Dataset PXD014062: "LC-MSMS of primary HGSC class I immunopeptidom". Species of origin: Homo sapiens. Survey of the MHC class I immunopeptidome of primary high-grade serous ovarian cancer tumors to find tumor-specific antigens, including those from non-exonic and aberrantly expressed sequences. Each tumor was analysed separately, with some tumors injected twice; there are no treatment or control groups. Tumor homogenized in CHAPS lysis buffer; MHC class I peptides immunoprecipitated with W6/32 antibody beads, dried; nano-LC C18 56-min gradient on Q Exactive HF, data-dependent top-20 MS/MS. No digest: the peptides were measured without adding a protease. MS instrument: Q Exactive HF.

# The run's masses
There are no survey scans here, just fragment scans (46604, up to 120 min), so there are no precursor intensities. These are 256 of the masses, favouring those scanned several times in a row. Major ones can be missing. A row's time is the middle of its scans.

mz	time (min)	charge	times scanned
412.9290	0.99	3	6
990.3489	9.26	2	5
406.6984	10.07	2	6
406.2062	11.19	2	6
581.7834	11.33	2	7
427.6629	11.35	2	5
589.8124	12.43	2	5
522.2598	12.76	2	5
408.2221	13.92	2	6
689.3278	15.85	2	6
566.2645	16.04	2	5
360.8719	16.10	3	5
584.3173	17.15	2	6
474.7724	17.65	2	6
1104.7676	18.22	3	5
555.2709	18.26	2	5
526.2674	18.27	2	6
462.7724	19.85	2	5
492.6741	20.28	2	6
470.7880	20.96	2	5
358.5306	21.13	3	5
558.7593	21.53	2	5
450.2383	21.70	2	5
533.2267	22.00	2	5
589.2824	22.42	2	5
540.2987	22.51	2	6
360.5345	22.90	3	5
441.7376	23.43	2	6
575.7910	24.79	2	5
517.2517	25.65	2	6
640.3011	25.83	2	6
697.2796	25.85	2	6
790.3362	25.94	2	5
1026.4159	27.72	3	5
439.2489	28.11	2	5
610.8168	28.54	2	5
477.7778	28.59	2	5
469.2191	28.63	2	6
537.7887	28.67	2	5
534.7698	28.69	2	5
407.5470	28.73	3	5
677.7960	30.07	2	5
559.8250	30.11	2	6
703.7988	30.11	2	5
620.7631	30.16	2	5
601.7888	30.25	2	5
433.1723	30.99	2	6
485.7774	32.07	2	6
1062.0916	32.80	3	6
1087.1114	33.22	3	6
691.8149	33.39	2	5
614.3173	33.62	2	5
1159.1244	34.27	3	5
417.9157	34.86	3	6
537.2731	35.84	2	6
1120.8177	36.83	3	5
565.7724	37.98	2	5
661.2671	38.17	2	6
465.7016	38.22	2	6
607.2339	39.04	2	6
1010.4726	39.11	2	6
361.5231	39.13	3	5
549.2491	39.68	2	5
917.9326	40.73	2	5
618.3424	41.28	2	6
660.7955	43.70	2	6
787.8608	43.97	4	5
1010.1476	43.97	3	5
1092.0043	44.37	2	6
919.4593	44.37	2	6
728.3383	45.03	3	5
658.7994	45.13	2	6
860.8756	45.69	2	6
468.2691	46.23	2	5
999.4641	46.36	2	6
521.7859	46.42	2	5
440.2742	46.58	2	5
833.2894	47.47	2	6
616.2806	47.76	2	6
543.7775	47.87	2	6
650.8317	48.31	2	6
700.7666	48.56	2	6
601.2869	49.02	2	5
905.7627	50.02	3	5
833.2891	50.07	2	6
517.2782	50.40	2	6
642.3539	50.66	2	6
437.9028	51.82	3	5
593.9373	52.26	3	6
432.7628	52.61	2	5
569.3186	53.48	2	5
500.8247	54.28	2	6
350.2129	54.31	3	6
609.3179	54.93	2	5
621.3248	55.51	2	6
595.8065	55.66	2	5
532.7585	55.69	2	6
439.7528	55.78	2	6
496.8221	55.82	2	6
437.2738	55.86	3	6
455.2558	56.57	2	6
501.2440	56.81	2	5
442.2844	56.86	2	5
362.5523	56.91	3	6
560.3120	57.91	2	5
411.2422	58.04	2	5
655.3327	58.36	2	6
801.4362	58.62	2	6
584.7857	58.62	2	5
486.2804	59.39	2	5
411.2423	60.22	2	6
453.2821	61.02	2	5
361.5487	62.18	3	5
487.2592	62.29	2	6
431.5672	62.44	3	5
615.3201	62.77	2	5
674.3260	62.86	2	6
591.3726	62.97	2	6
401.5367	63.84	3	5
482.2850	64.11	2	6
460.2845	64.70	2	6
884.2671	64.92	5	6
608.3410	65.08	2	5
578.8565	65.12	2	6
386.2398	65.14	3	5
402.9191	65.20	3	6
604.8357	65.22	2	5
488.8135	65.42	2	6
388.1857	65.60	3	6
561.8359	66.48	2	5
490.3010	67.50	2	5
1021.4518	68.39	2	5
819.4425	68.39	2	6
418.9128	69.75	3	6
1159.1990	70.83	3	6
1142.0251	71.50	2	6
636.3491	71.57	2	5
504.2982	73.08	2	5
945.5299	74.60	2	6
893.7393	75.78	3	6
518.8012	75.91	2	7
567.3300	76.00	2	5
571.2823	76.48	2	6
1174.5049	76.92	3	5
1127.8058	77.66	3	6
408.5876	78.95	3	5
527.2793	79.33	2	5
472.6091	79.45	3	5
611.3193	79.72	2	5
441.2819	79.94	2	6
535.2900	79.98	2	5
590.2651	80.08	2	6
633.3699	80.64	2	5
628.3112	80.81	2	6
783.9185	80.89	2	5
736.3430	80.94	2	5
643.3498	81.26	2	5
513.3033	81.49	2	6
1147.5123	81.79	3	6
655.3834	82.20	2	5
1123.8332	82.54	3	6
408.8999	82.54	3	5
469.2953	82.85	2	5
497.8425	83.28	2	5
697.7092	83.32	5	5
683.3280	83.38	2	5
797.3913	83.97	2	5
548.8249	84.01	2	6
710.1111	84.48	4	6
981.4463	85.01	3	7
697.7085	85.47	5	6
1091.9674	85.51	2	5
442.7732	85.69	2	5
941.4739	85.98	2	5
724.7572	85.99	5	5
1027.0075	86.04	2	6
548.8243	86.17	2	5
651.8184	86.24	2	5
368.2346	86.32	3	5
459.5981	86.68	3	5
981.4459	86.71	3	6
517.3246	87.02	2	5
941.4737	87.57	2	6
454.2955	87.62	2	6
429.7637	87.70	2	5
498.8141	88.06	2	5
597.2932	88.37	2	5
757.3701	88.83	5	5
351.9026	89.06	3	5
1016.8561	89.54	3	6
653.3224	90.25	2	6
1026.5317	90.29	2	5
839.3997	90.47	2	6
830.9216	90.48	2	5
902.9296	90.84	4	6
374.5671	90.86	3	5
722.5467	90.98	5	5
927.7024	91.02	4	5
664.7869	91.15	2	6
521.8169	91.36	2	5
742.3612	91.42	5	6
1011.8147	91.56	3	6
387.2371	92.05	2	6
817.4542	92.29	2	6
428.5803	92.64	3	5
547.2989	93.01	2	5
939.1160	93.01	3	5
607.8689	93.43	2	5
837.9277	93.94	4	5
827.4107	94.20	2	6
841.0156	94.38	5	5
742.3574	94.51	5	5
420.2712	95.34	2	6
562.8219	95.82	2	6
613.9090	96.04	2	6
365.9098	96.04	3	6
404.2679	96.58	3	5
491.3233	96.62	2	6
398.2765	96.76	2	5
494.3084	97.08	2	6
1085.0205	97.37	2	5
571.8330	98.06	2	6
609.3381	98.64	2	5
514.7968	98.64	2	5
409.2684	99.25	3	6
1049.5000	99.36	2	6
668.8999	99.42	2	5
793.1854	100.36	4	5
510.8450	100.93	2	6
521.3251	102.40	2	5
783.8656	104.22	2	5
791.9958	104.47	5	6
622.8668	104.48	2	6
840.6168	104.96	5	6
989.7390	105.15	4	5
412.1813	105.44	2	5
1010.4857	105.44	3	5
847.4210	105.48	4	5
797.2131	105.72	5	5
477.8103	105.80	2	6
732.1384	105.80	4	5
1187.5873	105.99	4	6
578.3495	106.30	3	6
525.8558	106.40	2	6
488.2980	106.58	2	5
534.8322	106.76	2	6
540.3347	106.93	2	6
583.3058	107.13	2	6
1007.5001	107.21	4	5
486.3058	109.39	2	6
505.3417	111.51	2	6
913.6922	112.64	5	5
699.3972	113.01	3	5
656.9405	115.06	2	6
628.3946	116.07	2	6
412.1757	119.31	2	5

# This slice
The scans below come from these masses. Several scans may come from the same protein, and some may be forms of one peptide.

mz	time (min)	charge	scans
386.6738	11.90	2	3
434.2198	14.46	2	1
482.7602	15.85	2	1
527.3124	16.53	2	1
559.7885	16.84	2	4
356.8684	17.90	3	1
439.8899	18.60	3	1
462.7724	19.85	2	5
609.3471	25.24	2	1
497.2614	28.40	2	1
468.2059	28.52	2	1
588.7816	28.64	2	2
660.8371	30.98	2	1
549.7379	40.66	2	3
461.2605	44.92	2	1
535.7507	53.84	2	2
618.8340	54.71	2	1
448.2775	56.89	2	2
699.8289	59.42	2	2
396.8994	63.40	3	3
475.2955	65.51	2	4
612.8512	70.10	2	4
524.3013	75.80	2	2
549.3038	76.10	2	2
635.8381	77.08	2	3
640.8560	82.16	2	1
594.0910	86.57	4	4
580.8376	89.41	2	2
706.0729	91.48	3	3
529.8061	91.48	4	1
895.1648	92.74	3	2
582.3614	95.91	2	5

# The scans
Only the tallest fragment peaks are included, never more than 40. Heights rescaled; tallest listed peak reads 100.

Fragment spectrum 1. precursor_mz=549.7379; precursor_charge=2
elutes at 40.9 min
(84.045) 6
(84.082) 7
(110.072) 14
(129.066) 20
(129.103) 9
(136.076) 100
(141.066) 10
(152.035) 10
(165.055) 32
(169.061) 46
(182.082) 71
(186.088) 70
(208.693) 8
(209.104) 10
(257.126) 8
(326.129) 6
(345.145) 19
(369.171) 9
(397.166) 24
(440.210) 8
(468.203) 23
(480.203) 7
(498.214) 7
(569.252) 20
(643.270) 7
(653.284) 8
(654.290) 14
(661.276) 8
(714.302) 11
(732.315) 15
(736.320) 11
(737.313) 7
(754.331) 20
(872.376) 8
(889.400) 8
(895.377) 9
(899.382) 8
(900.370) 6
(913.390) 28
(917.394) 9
Fragment annotation: 136.076 = immonium Y, 182.082 = y1, 186.088 = b2, 169.061 = b2-NH3, 913.390 = y8, 397.166 = internal AGMH, 129.066 = internal AG, 754.331 = b8, 345.145 = y2, 110.072 = immonium H, 654.290 = y5, 736.320 = b8-H2O, 209.104 = internal HA, 895.377 = y8-H2O, 917.394 = b9, 257.126 = b3, 899.382 = b9-H2O, 653.284 = b7, 889.400 = a9, 737.313 = b8-NH3, 900.370 = b9-NH3, 84.045 = immonium Q-NH3, 326.129 = internal GMH
Peptide call: GQAGMHATYY
Assignment confidence: 0.99

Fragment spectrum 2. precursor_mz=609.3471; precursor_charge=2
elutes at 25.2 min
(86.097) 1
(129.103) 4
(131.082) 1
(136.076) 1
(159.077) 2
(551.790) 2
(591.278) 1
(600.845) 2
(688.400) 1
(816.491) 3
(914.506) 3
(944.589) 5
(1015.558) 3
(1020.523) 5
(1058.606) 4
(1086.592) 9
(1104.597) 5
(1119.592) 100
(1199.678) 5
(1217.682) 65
Fragment annotation: 1217.682 = precursor, 1086.592 = b10, 944.589 = y8, 1015.558 = b9, 914.506 = b8, 816.491 = y7, 159.077 = b2, 86.097 = immonium L/I, 131.082 = a2, 688.400 = y6
Peptide call: SADKKRVETAL
Assignment confidence: 0.90

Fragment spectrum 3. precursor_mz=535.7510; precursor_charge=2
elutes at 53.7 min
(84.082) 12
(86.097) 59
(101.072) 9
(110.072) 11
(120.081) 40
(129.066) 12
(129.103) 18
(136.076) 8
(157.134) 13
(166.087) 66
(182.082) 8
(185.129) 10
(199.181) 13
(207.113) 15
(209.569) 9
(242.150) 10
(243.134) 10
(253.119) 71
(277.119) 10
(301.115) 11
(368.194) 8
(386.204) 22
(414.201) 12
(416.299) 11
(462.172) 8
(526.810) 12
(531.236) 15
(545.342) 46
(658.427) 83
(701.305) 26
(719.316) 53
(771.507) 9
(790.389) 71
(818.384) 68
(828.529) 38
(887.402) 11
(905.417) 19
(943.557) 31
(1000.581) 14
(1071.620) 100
Fragment annotation: 253.119 = y2, 790.389 = a7, 818.384 = b7, 166.087 = y1, 719.316 = b6, 120.081 = immonium F, 701.305 = b6-H2O, 905.417 = b8, 531.236 = b4, 887.402 = b8-H2O, 101.072 = immonium Q
Peptide call: RMQDTSVSF
Assignment confidence: 0.98

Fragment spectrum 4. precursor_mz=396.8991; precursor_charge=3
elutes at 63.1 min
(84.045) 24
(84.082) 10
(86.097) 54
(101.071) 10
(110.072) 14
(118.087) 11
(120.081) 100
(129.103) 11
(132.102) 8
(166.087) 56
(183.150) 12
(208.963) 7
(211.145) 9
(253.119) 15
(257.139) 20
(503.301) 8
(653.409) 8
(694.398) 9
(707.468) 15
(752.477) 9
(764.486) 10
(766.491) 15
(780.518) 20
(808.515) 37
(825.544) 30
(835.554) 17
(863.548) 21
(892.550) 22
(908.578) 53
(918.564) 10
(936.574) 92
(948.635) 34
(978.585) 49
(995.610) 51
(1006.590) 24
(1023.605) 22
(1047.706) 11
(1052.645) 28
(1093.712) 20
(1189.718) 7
Fragment annotation: 120.081 = immonium F, 936.574 = b8, 166.087 = y1, 86.097 = immonium L/I, 908.578 = a8, 995.610 = a9, 808.515 = b7, 84.045 = immonium Q-NH3, 1023.605 = b9, 780.518 = a7, 707.468 = b6, 253.119 = y2, 101.071 = immonium Q, 918.564 = b8-H2O, 503.301 = b9-H2O++
Peptide call: RPRIALTQSF
Assignment confidence: 0.90

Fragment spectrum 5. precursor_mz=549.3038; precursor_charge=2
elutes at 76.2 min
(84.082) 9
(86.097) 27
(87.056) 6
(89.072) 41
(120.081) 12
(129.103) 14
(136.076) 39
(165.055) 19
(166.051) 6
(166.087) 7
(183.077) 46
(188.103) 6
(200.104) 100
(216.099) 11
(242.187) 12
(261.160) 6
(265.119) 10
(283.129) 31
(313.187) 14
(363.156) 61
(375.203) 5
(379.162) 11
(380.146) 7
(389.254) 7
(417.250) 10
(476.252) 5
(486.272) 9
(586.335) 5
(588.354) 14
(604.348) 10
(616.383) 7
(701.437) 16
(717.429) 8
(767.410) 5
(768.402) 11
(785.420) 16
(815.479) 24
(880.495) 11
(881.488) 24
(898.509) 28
Fragment annotation: 200.104 = b2, 183.077 = b2-NH3, 136.076 = immonium Y, 283.129 = y2, 898.509 = y7, 86.097 = immonium L/I, 815.479 = b7, 701.437 = b6, 785.420 = y6, 313.187 = b3, 588.354 = b5, 120.081 = immonium F, 242.187 = internal IK, 379.162 = y3-H2O, 880.495 = y7-H2O, 768.402 = y6-NH3, 216.099 = internal NT, 265.119 = y2-H2O, 84.082 = immonium K-NH3, 389.254 = internal IKF, 380.146 = y3-NH3, 261.160 = internal FL, 87.056 = immonium N, 188.103 = internal NT-CO, 767.410 = y6-H2O, 375.203 = internal FLN, 476.252 = internal FLNT
Peptide call: AQIKFLNTY
Assignment confidence: 0.99

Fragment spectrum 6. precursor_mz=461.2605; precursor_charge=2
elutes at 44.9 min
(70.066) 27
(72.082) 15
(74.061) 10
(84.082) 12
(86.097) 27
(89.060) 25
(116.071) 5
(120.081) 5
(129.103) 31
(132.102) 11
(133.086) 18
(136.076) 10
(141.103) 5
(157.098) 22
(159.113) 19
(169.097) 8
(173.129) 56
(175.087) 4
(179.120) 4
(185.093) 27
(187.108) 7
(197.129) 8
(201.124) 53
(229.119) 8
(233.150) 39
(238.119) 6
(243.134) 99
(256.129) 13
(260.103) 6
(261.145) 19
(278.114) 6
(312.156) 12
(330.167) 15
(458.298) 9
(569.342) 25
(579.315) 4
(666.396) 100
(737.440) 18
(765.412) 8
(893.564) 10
Fragment annotation: 666.396 = y6, 70.066 = immonium P, 86.097 = immonium L/I, 185.093 = b2, 569.342 = y5, 157.098 = a2, 737.440 = y7, 256.129 = b3, 132.102 = y1, 238.119 = b3-H2O
Peptide call: SPAPPSRPL
Assignment confidence: 0.65
Competing matches: SPAPPRPSL - 0.15
More than one sequence is compatible with the scan.

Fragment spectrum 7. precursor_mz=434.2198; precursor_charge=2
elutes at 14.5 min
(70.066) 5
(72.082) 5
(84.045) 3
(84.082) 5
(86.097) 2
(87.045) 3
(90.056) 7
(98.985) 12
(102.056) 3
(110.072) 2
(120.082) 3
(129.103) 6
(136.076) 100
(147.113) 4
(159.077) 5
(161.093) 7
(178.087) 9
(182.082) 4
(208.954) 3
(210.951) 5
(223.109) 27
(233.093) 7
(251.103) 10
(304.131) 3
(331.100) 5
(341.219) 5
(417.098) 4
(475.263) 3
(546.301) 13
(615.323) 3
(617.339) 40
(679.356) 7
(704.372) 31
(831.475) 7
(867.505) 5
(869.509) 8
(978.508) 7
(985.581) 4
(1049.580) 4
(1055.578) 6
Fragment annotation: 136.076 = immonium Y, 617.339 = y7, 704.372 = y8, 223.109 = a2, 546.301 = y6, 251.103 = b2, 161.093 = y2, 90.056 = y1, 233.093 = b2-H2O, 159.077 = internal SA, 475.263 = y5, 304.131 = b3-H2O
Peptide call: YSAARSAAA
Assignment confidence: 0.99

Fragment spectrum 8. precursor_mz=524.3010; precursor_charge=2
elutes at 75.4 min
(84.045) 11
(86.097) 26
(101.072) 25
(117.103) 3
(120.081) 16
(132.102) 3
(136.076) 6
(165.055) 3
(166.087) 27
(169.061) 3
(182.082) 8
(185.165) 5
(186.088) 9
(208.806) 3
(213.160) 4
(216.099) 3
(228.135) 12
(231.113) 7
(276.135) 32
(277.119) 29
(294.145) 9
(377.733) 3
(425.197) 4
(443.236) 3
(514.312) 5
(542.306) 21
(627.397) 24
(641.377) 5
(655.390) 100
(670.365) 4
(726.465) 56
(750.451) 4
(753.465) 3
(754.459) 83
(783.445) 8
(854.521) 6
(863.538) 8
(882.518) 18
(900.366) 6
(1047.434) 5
Fragment annotation: 655.390 = b6, 754.459 = b7, 726.465 = a7, 276.135 = y2-H2O, 277.119 = y2-NH3, 166.087 = y1, 86.097 = immonium L/I, 101.072 = immonium Q, 627.397 = a6, 542.306 = b5, 882.518 = b8, 120.081 = immonium F, 228.135 = internal VQ, 84.045 = immonium Q-NH3, 294.145 = y2, 854.521 = a8, 185.165 = internal VL-CO, 514.312 = a5, 213.160 = internal VL, 216.099 = b2, 443.236 = b4, 377.733 = b7++
Peptide call: SQRAVLVQF
Assignment confidence: 0.99

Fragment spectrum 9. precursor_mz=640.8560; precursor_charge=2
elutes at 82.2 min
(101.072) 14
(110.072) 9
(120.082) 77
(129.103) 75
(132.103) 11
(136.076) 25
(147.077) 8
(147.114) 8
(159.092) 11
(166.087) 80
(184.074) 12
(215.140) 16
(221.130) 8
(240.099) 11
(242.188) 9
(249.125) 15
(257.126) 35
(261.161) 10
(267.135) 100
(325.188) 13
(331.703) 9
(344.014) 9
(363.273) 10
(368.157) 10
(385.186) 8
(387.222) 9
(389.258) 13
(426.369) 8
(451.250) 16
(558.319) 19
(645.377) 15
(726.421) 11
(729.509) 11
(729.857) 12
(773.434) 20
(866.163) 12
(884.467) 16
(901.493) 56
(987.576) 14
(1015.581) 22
Fragment annotation: 267.135 = y2, 166.087 = y1, 120.082 = immonium F, 901.493 = b7, 257.126 = internal QQ, 773.434 = b6, 558.319 = b9++, 215.140 = internal LT, 884.467 = b7-NH3, 451.250 = b7++, 249.125 = y2-H2O, 645.377 = b5, 101.072 = immonium Q, 389.258 = b3, 261.161 = internal LF, 242.188 = b2, 387.222 = b6++, 385.186 = internal QQQ
Peptide call: KLFQQQQLTF
Assignment confidence: 0.99

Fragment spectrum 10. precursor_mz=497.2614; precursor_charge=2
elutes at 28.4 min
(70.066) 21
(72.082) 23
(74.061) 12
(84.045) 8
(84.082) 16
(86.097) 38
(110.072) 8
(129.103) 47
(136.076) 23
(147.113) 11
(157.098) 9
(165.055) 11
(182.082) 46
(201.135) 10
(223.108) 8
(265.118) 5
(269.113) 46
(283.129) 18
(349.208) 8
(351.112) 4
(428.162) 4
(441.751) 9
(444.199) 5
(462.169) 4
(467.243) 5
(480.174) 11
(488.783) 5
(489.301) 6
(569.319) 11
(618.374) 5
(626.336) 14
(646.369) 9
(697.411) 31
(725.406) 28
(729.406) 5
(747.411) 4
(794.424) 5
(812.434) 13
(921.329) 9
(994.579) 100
Fragment annotation: 129.103 = a2, 182.082 = y1, 269.113 = y2, 697.411 = a7, 725.406 = b7, 72.082 = immonium V, 136.076 = immonium Y, 626.336 = b6, 812.434 = b8, 569.319 = b5, 157.098 = b2, 84.045 = immonium Q-NH3, 794.424 = b8-H2O
Peptide call: GVQRQGVSY
Assignment confidence: 0.99

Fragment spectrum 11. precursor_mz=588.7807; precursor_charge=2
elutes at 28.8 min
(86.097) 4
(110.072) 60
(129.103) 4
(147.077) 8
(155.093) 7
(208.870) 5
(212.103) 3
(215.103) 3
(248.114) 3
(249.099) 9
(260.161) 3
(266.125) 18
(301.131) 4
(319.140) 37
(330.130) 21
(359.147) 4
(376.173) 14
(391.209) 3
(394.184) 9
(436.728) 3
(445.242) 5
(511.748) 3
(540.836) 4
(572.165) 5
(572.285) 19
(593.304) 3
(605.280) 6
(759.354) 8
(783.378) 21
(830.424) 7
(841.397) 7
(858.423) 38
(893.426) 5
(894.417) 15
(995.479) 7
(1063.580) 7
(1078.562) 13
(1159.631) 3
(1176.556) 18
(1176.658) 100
Fragment annotation: 110.072 = immonium H, 858.423 = b8, 319.140 = y2, 783.378 = y7, 572.285 = y5, 266.125 = b2, 1176.556 = precursor, 894.417 = y8-NH3, 376.173 = b3-H2O, 394.184 = b3, 249.099 = b2-NH3, 759.354 = b7, 995.479 = b9, 841.397 = b8-NH3, 830.424 = a8, 605.280 = b5, 301.131 = y2-H2O, 391.209 = internal PGVH, 212.103 = internal PN, 248.114 = b2-H2O
Peptide call: HQQPNPGVHY
Assignment confidence: 0.99

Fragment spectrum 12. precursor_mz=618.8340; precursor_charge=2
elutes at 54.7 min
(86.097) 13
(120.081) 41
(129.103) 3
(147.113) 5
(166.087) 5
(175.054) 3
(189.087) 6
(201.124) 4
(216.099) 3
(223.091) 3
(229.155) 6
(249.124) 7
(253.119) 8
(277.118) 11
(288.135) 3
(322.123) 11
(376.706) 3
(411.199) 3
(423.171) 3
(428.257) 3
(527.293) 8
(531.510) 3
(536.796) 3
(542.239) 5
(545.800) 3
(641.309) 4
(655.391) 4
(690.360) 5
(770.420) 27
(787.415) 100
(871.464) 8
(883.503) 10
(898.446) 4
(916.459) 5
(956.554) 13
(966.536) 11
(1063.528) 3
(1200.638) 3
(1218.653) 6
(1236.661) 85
Fragment annotation: 1236.661 = precursor, 120.081 = immonium F, 770.420 = b6, 86.097 = immonium L/I, 966.536 = b8-H2O, 883.503 = b7, 527.293 = b4, 253.119 = y2, 166.087 = y1, 655.391 = b5, 376.706 = b6-H2O++, 1063.528 = y9-NH3
Peptide call: RQIEKDITSF
Assignment confidence: 0.99
Probably co-isolated: ACFEPANQMVK/2 at m/z 619.29, with 147.113 = y1, 175.054 = b2, 322.123 = b3, 690.360 = y6, 787.415 = y7, 916.459 = y8

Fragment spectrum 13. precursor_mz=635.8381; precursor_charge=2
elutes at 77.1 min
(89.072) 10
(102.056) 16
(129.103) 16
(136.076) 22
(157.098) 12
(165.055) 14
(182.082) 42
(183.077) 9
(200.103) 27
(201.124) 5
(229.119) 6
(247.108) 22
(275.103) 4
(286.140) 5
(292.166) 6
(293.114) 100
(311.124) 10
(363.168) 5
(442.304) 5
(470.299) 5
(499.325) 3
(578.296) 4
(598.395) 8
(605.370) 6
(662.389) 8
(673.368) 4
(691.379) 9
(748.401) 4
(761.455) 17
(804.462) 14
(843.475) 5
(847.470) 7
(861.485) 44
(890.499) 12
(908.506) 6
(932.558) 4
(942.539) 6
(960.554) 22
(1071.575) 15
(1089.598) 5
Fragment annotation: 293.114 = y2-H2O, 861.485 = b8, 182.082 = y1, 200.103 = b2, 960.554 = b9, 136.076 = immonium Y, 102.056 = immonium E, 129.103 = internal GV-CO, 1071.575 = y9, 804.462 = b7, 157.098 = internal GV, 890.499 = y8-H2O, 311.124 = y2, 691.379 = b6, 183.077 = b2-NH3, 942.539 = b9-H2O, 229.119 = internal VE, 292.166 = internal YK, 908.506 = y8, 843.475 = b8-H2O, 363.168 = b3, 286.140 = internal GVE, 442.304 = internal KSLI, 201.124 = internal SL, 1089.598 = b10, 673.368 = b6-H2O, 578.296 = b5, 932.558 = a9
Peptide call: AQYKSLIGVEY
Assignment confidence: 0.99

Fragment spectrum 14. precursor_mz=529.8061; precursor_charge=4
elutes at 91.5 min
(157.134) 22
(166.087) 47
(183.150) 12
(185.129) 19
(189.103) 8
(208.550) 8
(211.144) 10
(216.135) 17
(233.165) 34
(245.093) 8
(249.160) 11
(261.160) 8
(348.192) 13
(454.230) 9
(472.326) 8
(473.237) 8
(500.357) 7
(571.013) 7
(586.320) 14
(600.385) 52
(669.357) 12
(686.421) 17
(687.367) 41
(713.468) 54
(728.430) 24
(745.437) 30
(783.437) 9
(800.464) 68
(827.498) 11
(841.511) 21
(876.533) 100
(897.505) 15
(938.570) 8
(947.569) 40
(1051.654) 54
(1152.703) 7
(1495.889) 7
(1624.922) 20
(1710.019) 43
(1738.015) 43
Fragment annotation: 166.087 = y1, 1738.015 = b16, 1710.019 = a16, 687.367 = b6, 1624.922 = b15, 216.135 = b2, 897.505 = b8, 586.320 = b5, 669.357 = b6-H2O, 473.237 = b4, 1495.889 = b14
Peptide call: SKEQLTPLIKKAGTELVNF
Assignment confidence: 0.99

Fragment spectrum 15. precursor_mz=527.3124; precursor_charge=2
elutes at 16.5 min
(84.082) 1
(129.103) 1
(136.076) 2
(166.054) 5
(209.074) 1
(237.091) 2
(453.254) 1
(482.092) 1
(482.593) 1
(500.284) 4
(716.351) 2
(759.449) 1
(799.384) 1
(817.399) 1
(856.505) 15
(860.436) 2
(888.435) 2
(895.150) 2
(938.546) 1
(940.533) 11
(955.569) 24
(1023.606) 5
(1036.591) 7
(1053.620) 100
Fragment annotation: no assignments
Peptide call: none found

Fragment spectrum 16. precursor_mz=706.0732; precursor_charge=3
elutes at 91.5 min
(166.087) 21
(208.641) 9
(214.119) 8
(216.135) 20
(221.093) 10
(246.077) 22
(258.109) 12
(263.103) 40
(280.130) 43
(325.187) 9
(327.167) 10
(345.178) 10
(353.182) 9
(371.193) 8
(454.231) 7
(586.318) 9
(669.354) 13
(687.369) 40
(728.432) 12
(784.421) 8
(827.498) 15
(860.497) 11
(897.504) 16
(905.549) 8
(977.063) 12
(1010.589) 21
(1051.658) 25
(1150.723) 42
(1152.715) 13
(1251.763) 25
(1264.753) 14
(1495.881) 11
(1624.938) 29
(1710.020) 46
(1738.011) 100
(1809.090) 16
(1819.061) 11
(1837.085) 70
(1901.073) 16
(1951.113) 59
The same neutral mass as scan 14, at another charge and at about the same time. Recurring here: that scan's b2, b5, b6, b8, b14, b15, b16 and y1.
Fragment annotation: 1738.011 = b16, 1837.085 = b17, 1951.113 = b18, 1710.020 = a16, 280.130 = y2, 687.369 = b6, 263.103 = y2-NH3, 1624.938 = b15, 166.087 = y1, 1010.589 = b9, 216.135 = b2, 1901.073 = y17, 897.504 = b8, 1809.090 = a17, 669.354 = b6-H2O, 258.109 = internal EQ, 1819.061 = b17-H2O, 1495.881 = b14, 860.497 = b16-H2O++, 327.167 = b3-H2O, 345.178 = b3, 586.318 = b5, 353.182 = internal EQL-H2O, 371.193 = internal EQL, 214.119 = internal VN, 784.421 = b7
Peptide call: SKEQLTPLIKKAGTELVNF
Assignment confidence: 0.99

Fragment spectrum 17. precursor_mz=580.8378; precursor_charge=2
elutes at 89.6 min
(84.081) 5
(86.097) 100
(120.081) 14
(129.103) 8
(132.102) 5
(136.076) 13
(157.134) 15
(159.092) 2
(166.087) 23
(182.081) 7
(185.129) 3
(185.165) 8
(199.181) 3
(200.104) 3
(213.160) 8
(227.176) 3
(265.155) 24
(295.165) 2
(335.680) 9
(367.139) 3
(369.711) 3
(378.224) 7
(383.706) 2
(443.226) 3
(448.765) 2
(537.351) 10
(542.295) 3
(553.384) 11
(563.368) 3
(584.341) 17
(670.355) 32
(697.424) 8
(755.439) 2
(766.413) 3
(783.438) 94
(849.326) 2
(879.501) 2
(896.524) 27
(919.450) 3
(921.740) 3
Fragment annotation: 86.097 = immonium L/I, 783.438 = b7, 670.355 = b6, 896.524 = b8, 265.155 = y2, 166.087 = y1, 120.081 = immonium F, 335.680 = b6++, 185.165 = internal IV-CO, 213.160 = internal IV, 84.081 = immonium K-NH3, 542.295 = b5, 766.413 = b7-NH3, 199.181 = internal II-CO, 200.104 = b2, 443.226 = b4, 227.176 = internal II, 879.501 = b8-NH3, 383.706 = b7-NH3++, 755.439 = a7, 448.765 = b8++
Peptide call: AQKDVQIIVF
Assignment confidence: 0.99

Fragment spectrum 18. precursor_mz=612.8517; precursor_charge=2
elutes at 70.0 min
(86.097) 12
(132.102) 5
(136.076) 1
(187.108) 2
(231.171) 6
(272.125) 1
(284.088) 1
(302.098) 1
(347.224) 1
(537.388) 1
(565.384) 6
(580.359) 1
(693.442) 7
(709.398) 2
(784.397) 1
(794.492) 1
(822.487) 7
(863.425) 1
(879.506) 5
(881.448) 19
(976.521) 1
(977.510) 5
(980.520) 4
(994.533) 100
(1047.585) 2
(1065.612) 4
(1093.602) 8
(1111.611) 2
Fragment annotation: 994.533 = b9, 86.097 = immonium L/I, 1093.602 = b10, 693.442 = b6, 822.487 = b7, 565.384 = b5, 231.171 = y2, 977.510 = b9-NH3, 132.102 = y1, 879.506 = b8, 1065.612 = a10, 1111.611 = y10, 709.398 = internal PRVVQE, 302.098 = internal EGD, 580.359 = internal PRVVQ, 537.388 = a5, 284.088 = internal EGD-H2O, 272.125 = internal GDV, 976.521 = b9-H2O, 347.224 = b6++, 794.492 = a7
Peptide call: IPRVVQEGDVL
Assignment confidence: 0.99

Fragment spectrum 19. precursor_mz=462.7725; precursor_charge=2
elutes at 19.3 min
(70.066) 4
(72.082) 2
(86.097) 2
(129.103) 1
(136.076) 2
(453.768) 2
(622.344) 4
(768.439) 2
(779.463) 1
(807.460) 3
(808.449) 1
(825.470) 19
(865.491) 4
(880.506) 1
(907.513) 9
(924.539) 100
Fragment annotation: 924.539 = precursor, 70.066 = immonium P, 622.344 = b6-NH3, 807.460 = b8, 72.082 = immonium V, 768.439 = y8, 453.768 = precursor-H2O++, 779.463 = a8
Peptide call: RPRTAGPAV
Assignment confidence: 0.90

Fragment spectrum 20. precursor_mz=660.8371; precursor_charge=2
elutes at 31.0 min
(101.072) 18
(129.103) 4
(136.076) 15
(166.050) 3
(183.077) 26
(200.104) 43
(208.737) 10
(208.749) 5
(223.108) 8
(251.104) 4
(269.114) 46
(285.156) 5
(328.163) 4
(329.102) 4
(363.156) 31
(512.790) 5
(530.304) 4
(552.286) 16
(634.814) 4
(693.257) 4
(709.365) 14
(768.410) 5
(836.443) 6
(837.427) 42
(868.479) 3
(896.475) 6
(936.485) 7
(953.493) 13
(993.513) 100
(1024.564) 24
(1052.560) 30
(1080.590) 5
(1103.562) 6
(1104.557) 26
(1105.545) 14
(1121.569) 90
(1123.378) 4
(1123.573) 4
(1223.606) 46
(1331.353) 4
Compared with scan 10, this peptide measures about 327.15 Da heavier. The peaks in common include scan 10's y2. Shifted by that mass: that scan's b5 to 896.475 (b8 here), b6 to 953.493 (b9 here), b7 to 1052.560 (b10 here).
Fragment annotation: 993.513 = y9, 1121.569 = y10, 269.114 = y2, 200.104 = b2, 837.427 = y7, 1052.560 = b10, 183.077 = b2-NH3, 1024.564 = a10, 101.072 = immonium Q, 552.286 = y10-H2O++, 136.076 = immonium Y, 709.365 = y6, 953.493 = b9, 936.485 = y8, 1103.562 = y10-H2O, 896.475 = b8, 768.410 = b7, 285.156 = internal QGV, 328.163 = b3, 251.104 = y2-H2O, 868.479 = a8
Peptide call: AQQGVQRQGVSY
Assignment confidence: 0.99

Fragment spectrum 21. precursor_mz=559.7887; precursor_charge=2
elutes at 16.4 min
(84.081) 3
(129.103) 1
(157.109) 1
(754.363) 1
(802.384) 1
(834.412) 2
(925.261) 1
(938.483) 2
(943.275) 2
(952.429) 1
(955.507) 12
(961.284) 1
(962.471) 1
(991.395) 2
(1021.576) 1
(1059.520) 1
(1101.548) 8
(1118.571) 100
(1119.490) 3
Fragment annotation: 1118.571 = precursor, 834.412 = y7, 962.471 = y8
Peptide call: RQPRPSSQY
Assignment confidence: 0.90

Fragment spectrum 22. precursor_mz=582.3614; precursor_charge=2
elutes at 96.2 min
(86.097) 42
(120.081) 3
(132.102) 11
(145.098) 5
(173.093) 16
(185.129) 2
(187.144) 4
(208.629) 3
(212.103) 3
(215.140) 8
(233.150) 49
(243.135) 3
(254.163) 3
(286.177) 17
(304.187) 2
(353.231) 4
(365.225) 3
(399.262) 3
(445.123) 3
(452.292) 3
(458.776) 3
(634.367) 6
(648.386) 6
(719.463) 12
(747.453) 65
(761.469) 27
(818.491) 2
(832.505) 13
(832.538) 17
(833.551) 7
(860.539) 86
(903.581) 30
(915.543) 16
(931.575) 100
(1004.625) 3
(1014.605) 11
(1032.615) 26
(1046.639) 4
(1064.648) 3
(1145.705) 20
Fragment annotation: 931.575 = b9, 860.539 = b8, 747.453 = b7, 233.150 = y2, 86.097 = immonium L/I, 903.581 = a9, 1032.615 = b10, 832.538 = a8, 286.177 = y3-H2O, 173.093 = internal AT, 719.463 = a7, 132.102 = y1, 1014.605 = b10-H2O, 215.140 = y2-H2O, 648.386 = internal PRPPSL, 634.367 = b6, 145.098 = internal AT-CO, 1046.639 = y10-H2O, 353.231 = b3, 254.163 = internal PR, 399.262 = y4-H2O, 1064.648 = y10, 1004.625 = a10, 365.225 = b7-H2O++, 185.129 = internal LA, 304.187 = y3
Peptide call: VPRPPSLLATL
Assignment confidence: 0.99

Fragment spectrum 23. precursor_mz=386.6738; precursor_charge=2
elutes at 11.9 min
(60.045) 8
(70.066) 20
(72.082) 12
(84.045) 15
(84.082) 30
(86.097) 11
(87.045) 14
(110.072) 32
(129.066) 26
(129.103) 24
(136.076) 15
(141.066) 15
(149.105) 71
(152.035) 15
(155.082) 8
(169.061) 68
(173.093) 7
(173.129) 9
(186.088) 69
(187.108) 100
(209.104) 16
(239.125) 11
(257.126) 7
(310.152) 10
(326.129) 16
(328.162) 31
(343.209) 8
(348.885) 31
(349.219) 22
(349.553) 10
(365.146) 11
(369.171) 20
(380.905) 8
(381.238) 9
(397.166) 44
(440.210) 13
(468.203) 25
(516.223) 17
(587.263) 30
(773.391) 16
Against scan 1, this peptide measures about 326.13 Da lighter. Recurring here: scan 1's b2 and b3. Shifted by that mass: scan 1's y5 to 328.162 (y3 here), y8 to 587.263 (y6 here).
Fragment annotation: 186.088 = b2, 169.061 = b2-NH3, 397.166 = internal AGMH, 110.072 = immonium H, 328.162 = y3, 587.263 = y6, 516.223 = y5, 326.129 = internal GMH, 84.045 = immonium Q-NH3, 310.152 = y3-H2O, 257.126 = b3, 173.093 = y2-H2O
Peptide call: GQAGMHAT
Assignment confidence: 0.70

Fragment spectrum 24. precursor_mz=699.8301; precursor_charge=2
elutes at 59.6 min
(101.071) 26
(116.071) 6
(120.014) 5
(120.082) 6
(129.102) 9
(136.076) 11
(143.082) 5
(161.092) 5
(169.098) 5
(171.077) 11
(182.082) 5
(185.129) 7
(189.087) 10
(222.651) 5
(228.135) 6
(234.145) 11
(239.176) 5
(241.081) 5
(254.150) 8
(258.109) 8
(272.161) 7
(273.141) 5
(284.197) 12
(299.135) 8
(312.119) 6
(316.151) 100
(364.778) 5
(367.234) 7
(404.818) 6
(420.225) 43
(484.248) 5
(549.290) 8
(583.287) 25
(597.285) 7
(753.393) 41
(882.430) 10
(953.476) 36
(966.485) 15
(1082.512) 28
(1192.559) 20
Fragment annotation: 420.225 = y3, 753.393 = y6, 953.476 = y8, 1082.512 = y9, 101.071 = immonium Q, 583.287 = y4, 1192.559 = y10-H2O, 136.076 = immonium Y, 171.077 = b2-H2O, 234.145 = y2, 189.087 = b2, 882.430 = y7, 129.102 = y1-H2O, 299.135 = b3-H2O, 258.109 = internal QE, 161.092 = a2
Peptide call: STQEAEGLYWSK
Assignment confidence: 0.99

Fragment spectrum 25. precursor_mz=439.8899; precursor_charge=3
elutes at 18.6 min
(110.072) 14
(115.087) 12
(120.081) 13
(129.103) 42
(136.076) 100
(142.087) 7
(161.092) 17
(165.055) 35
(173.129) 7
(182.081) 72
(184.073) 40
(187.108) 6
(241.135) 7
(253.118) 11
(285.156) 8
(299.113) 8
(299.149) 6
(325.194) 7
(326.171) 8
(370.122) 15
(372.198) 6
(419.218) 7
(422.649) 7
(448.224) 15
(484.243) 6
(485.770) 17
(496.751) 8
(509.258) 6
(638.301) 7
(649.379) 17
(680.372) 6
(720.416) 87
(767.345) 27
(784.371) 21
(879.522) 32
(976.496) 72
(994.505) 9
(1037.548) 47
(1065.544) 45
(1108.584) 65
Fragment annotation: 136.076 = immonium Y, 976.496 = b8-H2O, 182.081 = y1, 1037.548 = a9, 1065.544 = b9, 767.345 = b6, 448.224 = b7++, 110.072 = immonium H, 253.118 = y2, 994.505 = b8, 638.301 = b5, 372.198 = b3, 509.258 = b4
Peptide call: SQRHEEKVAAY
Assignment confidence: 0.99

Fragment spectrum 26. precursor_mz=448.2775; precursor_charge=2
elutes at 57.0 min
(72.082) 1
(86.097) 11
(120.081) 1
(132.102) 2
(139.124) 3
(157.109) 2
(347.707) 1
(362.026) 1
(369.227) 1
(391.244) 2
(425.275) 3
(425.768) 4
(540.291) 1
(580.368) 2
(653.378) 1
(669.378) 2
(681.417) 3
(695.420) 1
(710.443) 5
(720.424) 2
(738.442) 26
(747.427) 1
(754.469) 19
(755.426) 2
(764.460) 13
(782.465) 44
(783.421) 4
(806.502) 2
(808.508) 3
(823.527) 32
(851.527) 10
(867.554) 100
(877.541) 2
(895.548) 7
Fragment annotation: no assignments
Peptide call: no reliable match

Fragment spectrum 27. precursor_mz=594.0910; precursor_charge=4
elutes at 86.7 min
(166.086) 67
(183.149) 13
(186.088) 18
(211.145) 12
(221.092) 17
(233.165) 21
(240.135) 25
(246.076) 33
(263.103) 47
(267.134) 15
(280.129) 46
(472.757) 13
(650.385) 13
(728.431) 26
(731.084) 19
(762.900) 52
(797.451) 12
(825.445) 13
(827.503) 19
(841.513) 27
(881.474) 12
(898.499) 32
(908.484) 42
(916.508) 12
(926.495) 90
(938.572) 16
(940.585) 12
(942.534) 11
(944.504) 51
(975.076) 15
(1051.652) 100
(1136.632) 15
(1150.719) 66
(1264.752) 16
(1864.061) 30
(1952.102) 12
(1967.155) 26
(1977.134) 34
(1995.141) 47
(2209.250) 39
Compared with scan 16, this peptide measures about 257.14 Da heavier. Shared peaks include scan 16's y1 and y2. Moved by the same mass: that scan's b6 to 944.504 (b8 here), b16 to 1995.141 (b18 here).
Fragment annotation: 926.495 = b8-H2O, 166.086 = y1, 944.504 = b8, 263.103 = y2-NH3, 1995.141 = b18, 280.129 = y2, 1977.134 = b18-H2O, 1864.061 = b17-H2O, 1967.155 = a18, 240.135 = b2-H2O, 1136.632 = b10-H2O, 825.445 = b7-H2O, 183.149 = internal PL-CO, 472.757 = b8++, 211.145 = internal PL, 916.508 = a8, 942.534 = y17-NH3++
Peptide call: EKSKEQLTPLIKKAGTELVNF
Assignment confidence: 0.60

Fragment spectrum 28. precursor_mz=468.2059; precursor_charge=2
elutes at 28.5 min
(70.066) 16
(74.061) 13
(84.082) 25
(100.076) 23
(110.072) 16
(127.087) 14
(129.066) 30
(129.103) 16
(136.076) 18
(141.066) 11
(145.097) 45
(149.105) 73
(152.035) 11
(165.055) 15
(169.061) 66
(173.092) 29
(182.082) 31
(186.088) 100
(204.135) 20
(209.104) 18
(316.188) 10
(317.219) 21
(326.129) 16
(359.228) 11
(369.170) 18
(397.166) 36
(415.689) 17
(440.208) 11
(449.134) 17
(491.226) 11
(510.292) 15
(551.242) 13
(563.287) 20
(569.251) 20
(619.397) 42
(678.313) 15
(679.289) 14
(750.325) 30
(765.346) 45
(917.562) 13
Against scan 1, the neutral mass is about 163.06 Da lighter. Recurring here: that scan's b2 and y1. Moved by the same mass: that scan's y5 to 491.226 (y4 here), y8 to 750.325 (y7 here).
Fragment annotation: 186.088 = b2, 169.061 = b2-NH3, 397.166 = internal AGMH, 182.082 = y1, 750.325 = y7, 136.076 = immonium Y, 326.129 = internal GMH, 110.072 = immonium H, 679.289 = y6, 74.061 = immonium T, 491.226 = y4
Peptide call: GQAGMHATY
Assignment confidence: 0.99

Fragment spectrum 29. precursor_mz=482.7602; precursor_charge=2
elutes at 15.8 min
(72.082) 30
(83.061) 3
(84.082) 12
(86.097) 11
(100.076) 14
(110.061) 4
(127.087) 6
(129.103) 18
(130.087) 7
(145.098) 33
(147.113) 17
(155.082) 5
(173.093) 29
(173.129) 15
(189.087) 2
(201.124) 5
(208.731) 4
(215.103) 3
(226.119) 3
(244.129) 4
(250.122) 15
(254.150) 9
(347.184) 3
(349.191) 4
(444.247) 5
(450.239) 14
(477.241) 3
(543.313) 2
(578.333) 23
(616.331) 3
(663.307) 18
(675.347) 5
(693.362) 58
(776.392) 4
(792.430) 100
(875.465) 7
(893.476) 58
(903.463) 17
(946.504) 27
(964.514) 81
Fragment annotation: 792.430 = y7, 964.514 = precursor, 893.476 = y8, 693.362 = y6, 145.098 = a2, 72.082 = immonium V, 173.093 = b2, 578.333 = y5, 129.103 = y1-H2O, 147.113 = y1, 173.129 = internal TV-CO, 250.122 = y2, 450.239 = y4, 84.082 = immonium K-NH3, 254.150 = b3-H2O, 875.465 = y8-H2O, 130.087 = y1-NH3, 155.082 = b2-H2O, 675.347 = y6-H2O, 201.124 = internal TV, 444.247 = internal TVDK, 244.129 = internal DK, 349.191 = y3, 347.184 = y6++, 616.331 = b6, 215.103 = internal VD
Peptide call: ATVDKTVCK
Assignment confidence: 0.99

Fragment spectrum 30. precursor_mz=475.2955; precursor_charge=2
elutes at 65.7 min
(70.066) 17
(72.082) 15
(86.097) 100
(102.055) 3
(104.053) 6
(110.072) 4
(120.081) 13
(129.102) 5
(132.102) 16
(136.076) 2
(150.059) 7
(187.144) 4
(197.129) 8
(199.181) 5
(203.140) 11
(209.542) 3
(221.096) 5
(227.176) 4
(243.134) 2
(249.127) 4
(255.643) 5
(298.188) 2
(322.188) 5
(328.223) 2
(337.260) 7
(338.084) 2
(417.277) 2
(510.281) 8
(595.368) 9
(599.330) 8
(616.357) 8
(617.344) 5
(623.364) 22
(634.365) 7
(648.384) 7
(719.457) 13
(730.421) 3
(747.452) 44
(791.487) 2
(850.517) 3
Relative to scan 22, this peptide measures about 214.13 Da lighter. Shared peaks include that scan's b6 and b7. Shifted by that mass: that scan's y10 to 850.517 (y8 here).
Fragment annotation: 86.097 = immonium L/I, 747.452 = b7, 70.066 = immonium P, 72.082 = immonium V, 719.457 = a7, 203.140 = y2, 197.129 = b2, 616.357 = b6-H2O, 648.384 = internal PRPPSL, 634.365 = b6, 617.344 = b6-NH3, 199.181 = internal LL-CO, 227.176 = internal LL, 730.421 = b7-NH3, 850.517 = y8
Peptide call: VPRPPSLLA
Assignment confidence: 0.95

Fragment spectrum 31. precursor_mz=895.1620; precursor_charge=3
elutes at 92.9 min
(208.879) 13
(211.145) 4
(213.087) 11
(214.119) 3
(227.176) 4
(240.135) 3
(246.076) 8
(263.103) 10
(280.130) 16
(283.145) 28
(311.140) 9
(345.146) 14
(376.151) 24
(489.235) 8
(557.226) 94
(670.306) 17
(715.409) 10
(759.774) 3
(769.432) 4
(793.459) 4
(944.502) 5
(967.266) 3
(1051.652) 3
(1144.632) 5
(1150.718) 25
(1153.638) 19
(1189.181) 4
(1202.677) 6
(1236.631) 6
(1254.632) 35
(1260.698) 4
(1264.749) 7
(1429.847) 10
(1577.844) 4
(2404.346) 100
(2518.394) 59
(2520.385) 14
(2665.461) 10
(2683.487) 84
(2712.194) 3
Compared with scan 16, this peptide measures about 567.27 Da heavier. The peaks in common include scan 16's y2. Shifted by that mass: scan 16's b6 to 1254.632 (b10 here), b9 to 1577.844 (b13 here), b17 to 2404.346 (b21 here), b18 to 2518.394 (b22 here).
Fragment annotation: 2404.346 = b21, 2518.394 = b22, 1254.632 = b10, 283.145 = a2, 280.130 = y2, 2520.385 = y22, 263.103 = y2-NH3, 1429.847 = y13, 311.140 = b2, 1236.631 = b10-H2O, 1202.677 = b21++, 1144.632 = b20-NH3++, 227.176 = internal LI, 211.145 = internal PL, 1577.844 = b13, 1260.698 = y22++, 214.119 = internal VN
Peptide call: YFEKSKEQLTPLIKKAGTELVNF
Assignment confidence: 0.90

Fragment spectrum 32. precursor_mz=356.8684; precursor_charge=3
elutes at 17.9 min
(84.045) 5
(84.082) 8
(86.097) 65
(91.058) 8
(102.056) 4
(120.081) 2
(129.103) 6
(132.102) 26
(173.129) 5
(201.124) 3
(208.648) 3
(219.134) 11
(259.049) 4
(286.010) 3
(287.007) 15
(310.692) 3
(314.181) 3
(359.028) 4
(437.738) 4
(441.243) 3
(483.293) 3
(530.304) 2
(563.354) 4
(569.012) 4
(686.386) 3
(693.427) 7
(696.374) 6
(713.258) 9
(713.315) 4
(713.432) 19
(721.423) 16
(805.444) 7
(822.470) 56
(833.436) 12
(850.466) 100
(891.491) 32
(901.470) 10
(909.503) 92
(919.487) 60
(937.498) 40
Fragment annotation: 850.466 = b7, 909.503 = a8, 86.097 = immonium L/I, 919.487 = b8-H2O, 822.470 = a7, 937.498 = b8, 132.102 = y1, 721.423 = b6, 833.436 = b7-NH3, 219.134 = y2, 693.427 = a6, 84.045 = immonium E-H2O, 563.354 = b4, 102.056 = immonium E, 201.124 = y2-H2O
Peptide call: RIRHTGESL
Assignment confidence: 0.90

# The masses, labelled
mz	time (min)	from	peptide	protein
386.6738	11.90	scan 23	GQAGMHAT (uncertain)	TOMM40, if the peptide is right
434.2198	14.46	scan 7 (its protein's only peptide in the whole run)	YSAARSAAA	CLDN4 (rests on one peptide)
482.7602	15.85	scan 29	ATVDKTVCK	PRPF8
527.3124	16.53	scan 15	unknown	-
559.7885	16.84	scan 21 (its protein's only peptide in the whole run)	RQPRPSSQY	ARHGAP4 (rests on one peptide)
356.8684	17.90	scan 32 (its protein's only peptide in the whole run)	RIRHTGESL	ZNF616 (rests on one peptide)
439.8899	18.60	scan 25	SQRHEEKVAAY	MYH9
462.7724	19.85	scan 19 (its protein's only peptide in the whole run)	RPRTAGPAV	MED16 (rests on one peptide)
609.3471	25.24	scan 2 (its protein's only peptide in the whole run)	SADKKRVETAL	PLCB3 (rests on one peptide)
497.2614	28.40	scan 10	GVQRQGVSY	MISP
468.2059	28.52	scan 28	GQAGMHATY	TOMM40
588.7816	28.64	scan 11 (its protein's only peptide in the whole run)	HQQPNPGVHY	THSD4 (rests on one peptide)
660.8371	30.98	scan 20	AQQGVQRQGVSY	MISP
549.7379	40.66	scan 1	GQAGMHATYY	TOMM40
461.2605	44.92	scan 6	SPAPPSRPL (uncertain)	-
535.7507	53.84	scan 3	RMQDTSVSF	TOMM40
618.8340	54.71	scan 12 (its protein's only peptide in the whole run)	RQIEKDITSF	CYP2U1 (rests on one peptide)
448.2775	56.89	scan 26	unknown	-
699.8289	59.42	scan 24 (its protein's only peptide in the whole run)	STQEAEGLYWSK	MORC4 (rests on one peptide)
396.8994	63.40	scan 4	RPRIALTQSF	DIP2A (or a close relative)
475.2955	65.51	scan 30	VPRPPSLLA	DIP2A
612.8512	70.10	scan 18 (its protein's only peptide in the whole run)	IPRVVQEGDVL	PEX6 (rests on one peptide)
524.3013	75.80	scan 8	SQRAVLVQF	POLR1E
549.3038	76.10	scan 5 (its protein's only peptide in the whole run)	AQIKFLNTY	PNMA1 (rests on one peptide)
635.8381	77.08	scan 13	AQYKSLIGVEY	EPRS1
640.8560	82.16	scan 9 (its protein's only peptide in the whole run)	KLFQQQQLTF	SPACA9 (rests on one peptide)
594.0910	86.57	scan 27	EKSKEQLTPLIKKAGTELVNF (uncertain)	APOA2, if the peptide is right
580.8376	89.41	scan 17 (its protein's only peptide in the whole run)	AQKDVQIIVF	BTD (rests on one peptide)
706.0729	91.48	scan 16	SKEQLTPLIKKAGTELVNF	APOA2
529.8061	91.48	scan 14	SKEQLTPLIKKAGTELVNF	APOA2
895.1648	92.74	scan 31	YFEKSKEQLTPLIKKAGTELVNF	APOA2
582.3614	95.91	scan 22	VPRPPSLLATL	DIP2A

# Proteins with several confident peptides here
- Scans 1, 3 and 28: 3 peptides of Mitochondrial import receptor subunit TOM40 homolog (TOMM40, O96008). These scans cover residues 266-275 and 293-301 of its 361 residues. Scan 23 may belong here too.
- Scans 4, 22 and 30: 3 peptides of Disco-interacting protein 2 homolog A (DIP2A, Q14689). These scans cover residues 329-339 and 1285-1294 of its 1571 residues. 1 of the peptides could also come from a close relative.
- Scans 10 and 20: 2 peptides of Mitotic interactor and substrate of PLK1 (MISP, Q8IVT2). These scans cover residues 57-68 of its 679 residues.
- Scans 14, 16 and 31: 2 peptides of Apolipoprotein A-II (APOA2, P02652). These scans cover residues 64-86 of its 100 residues. Scan 27 may belong here too.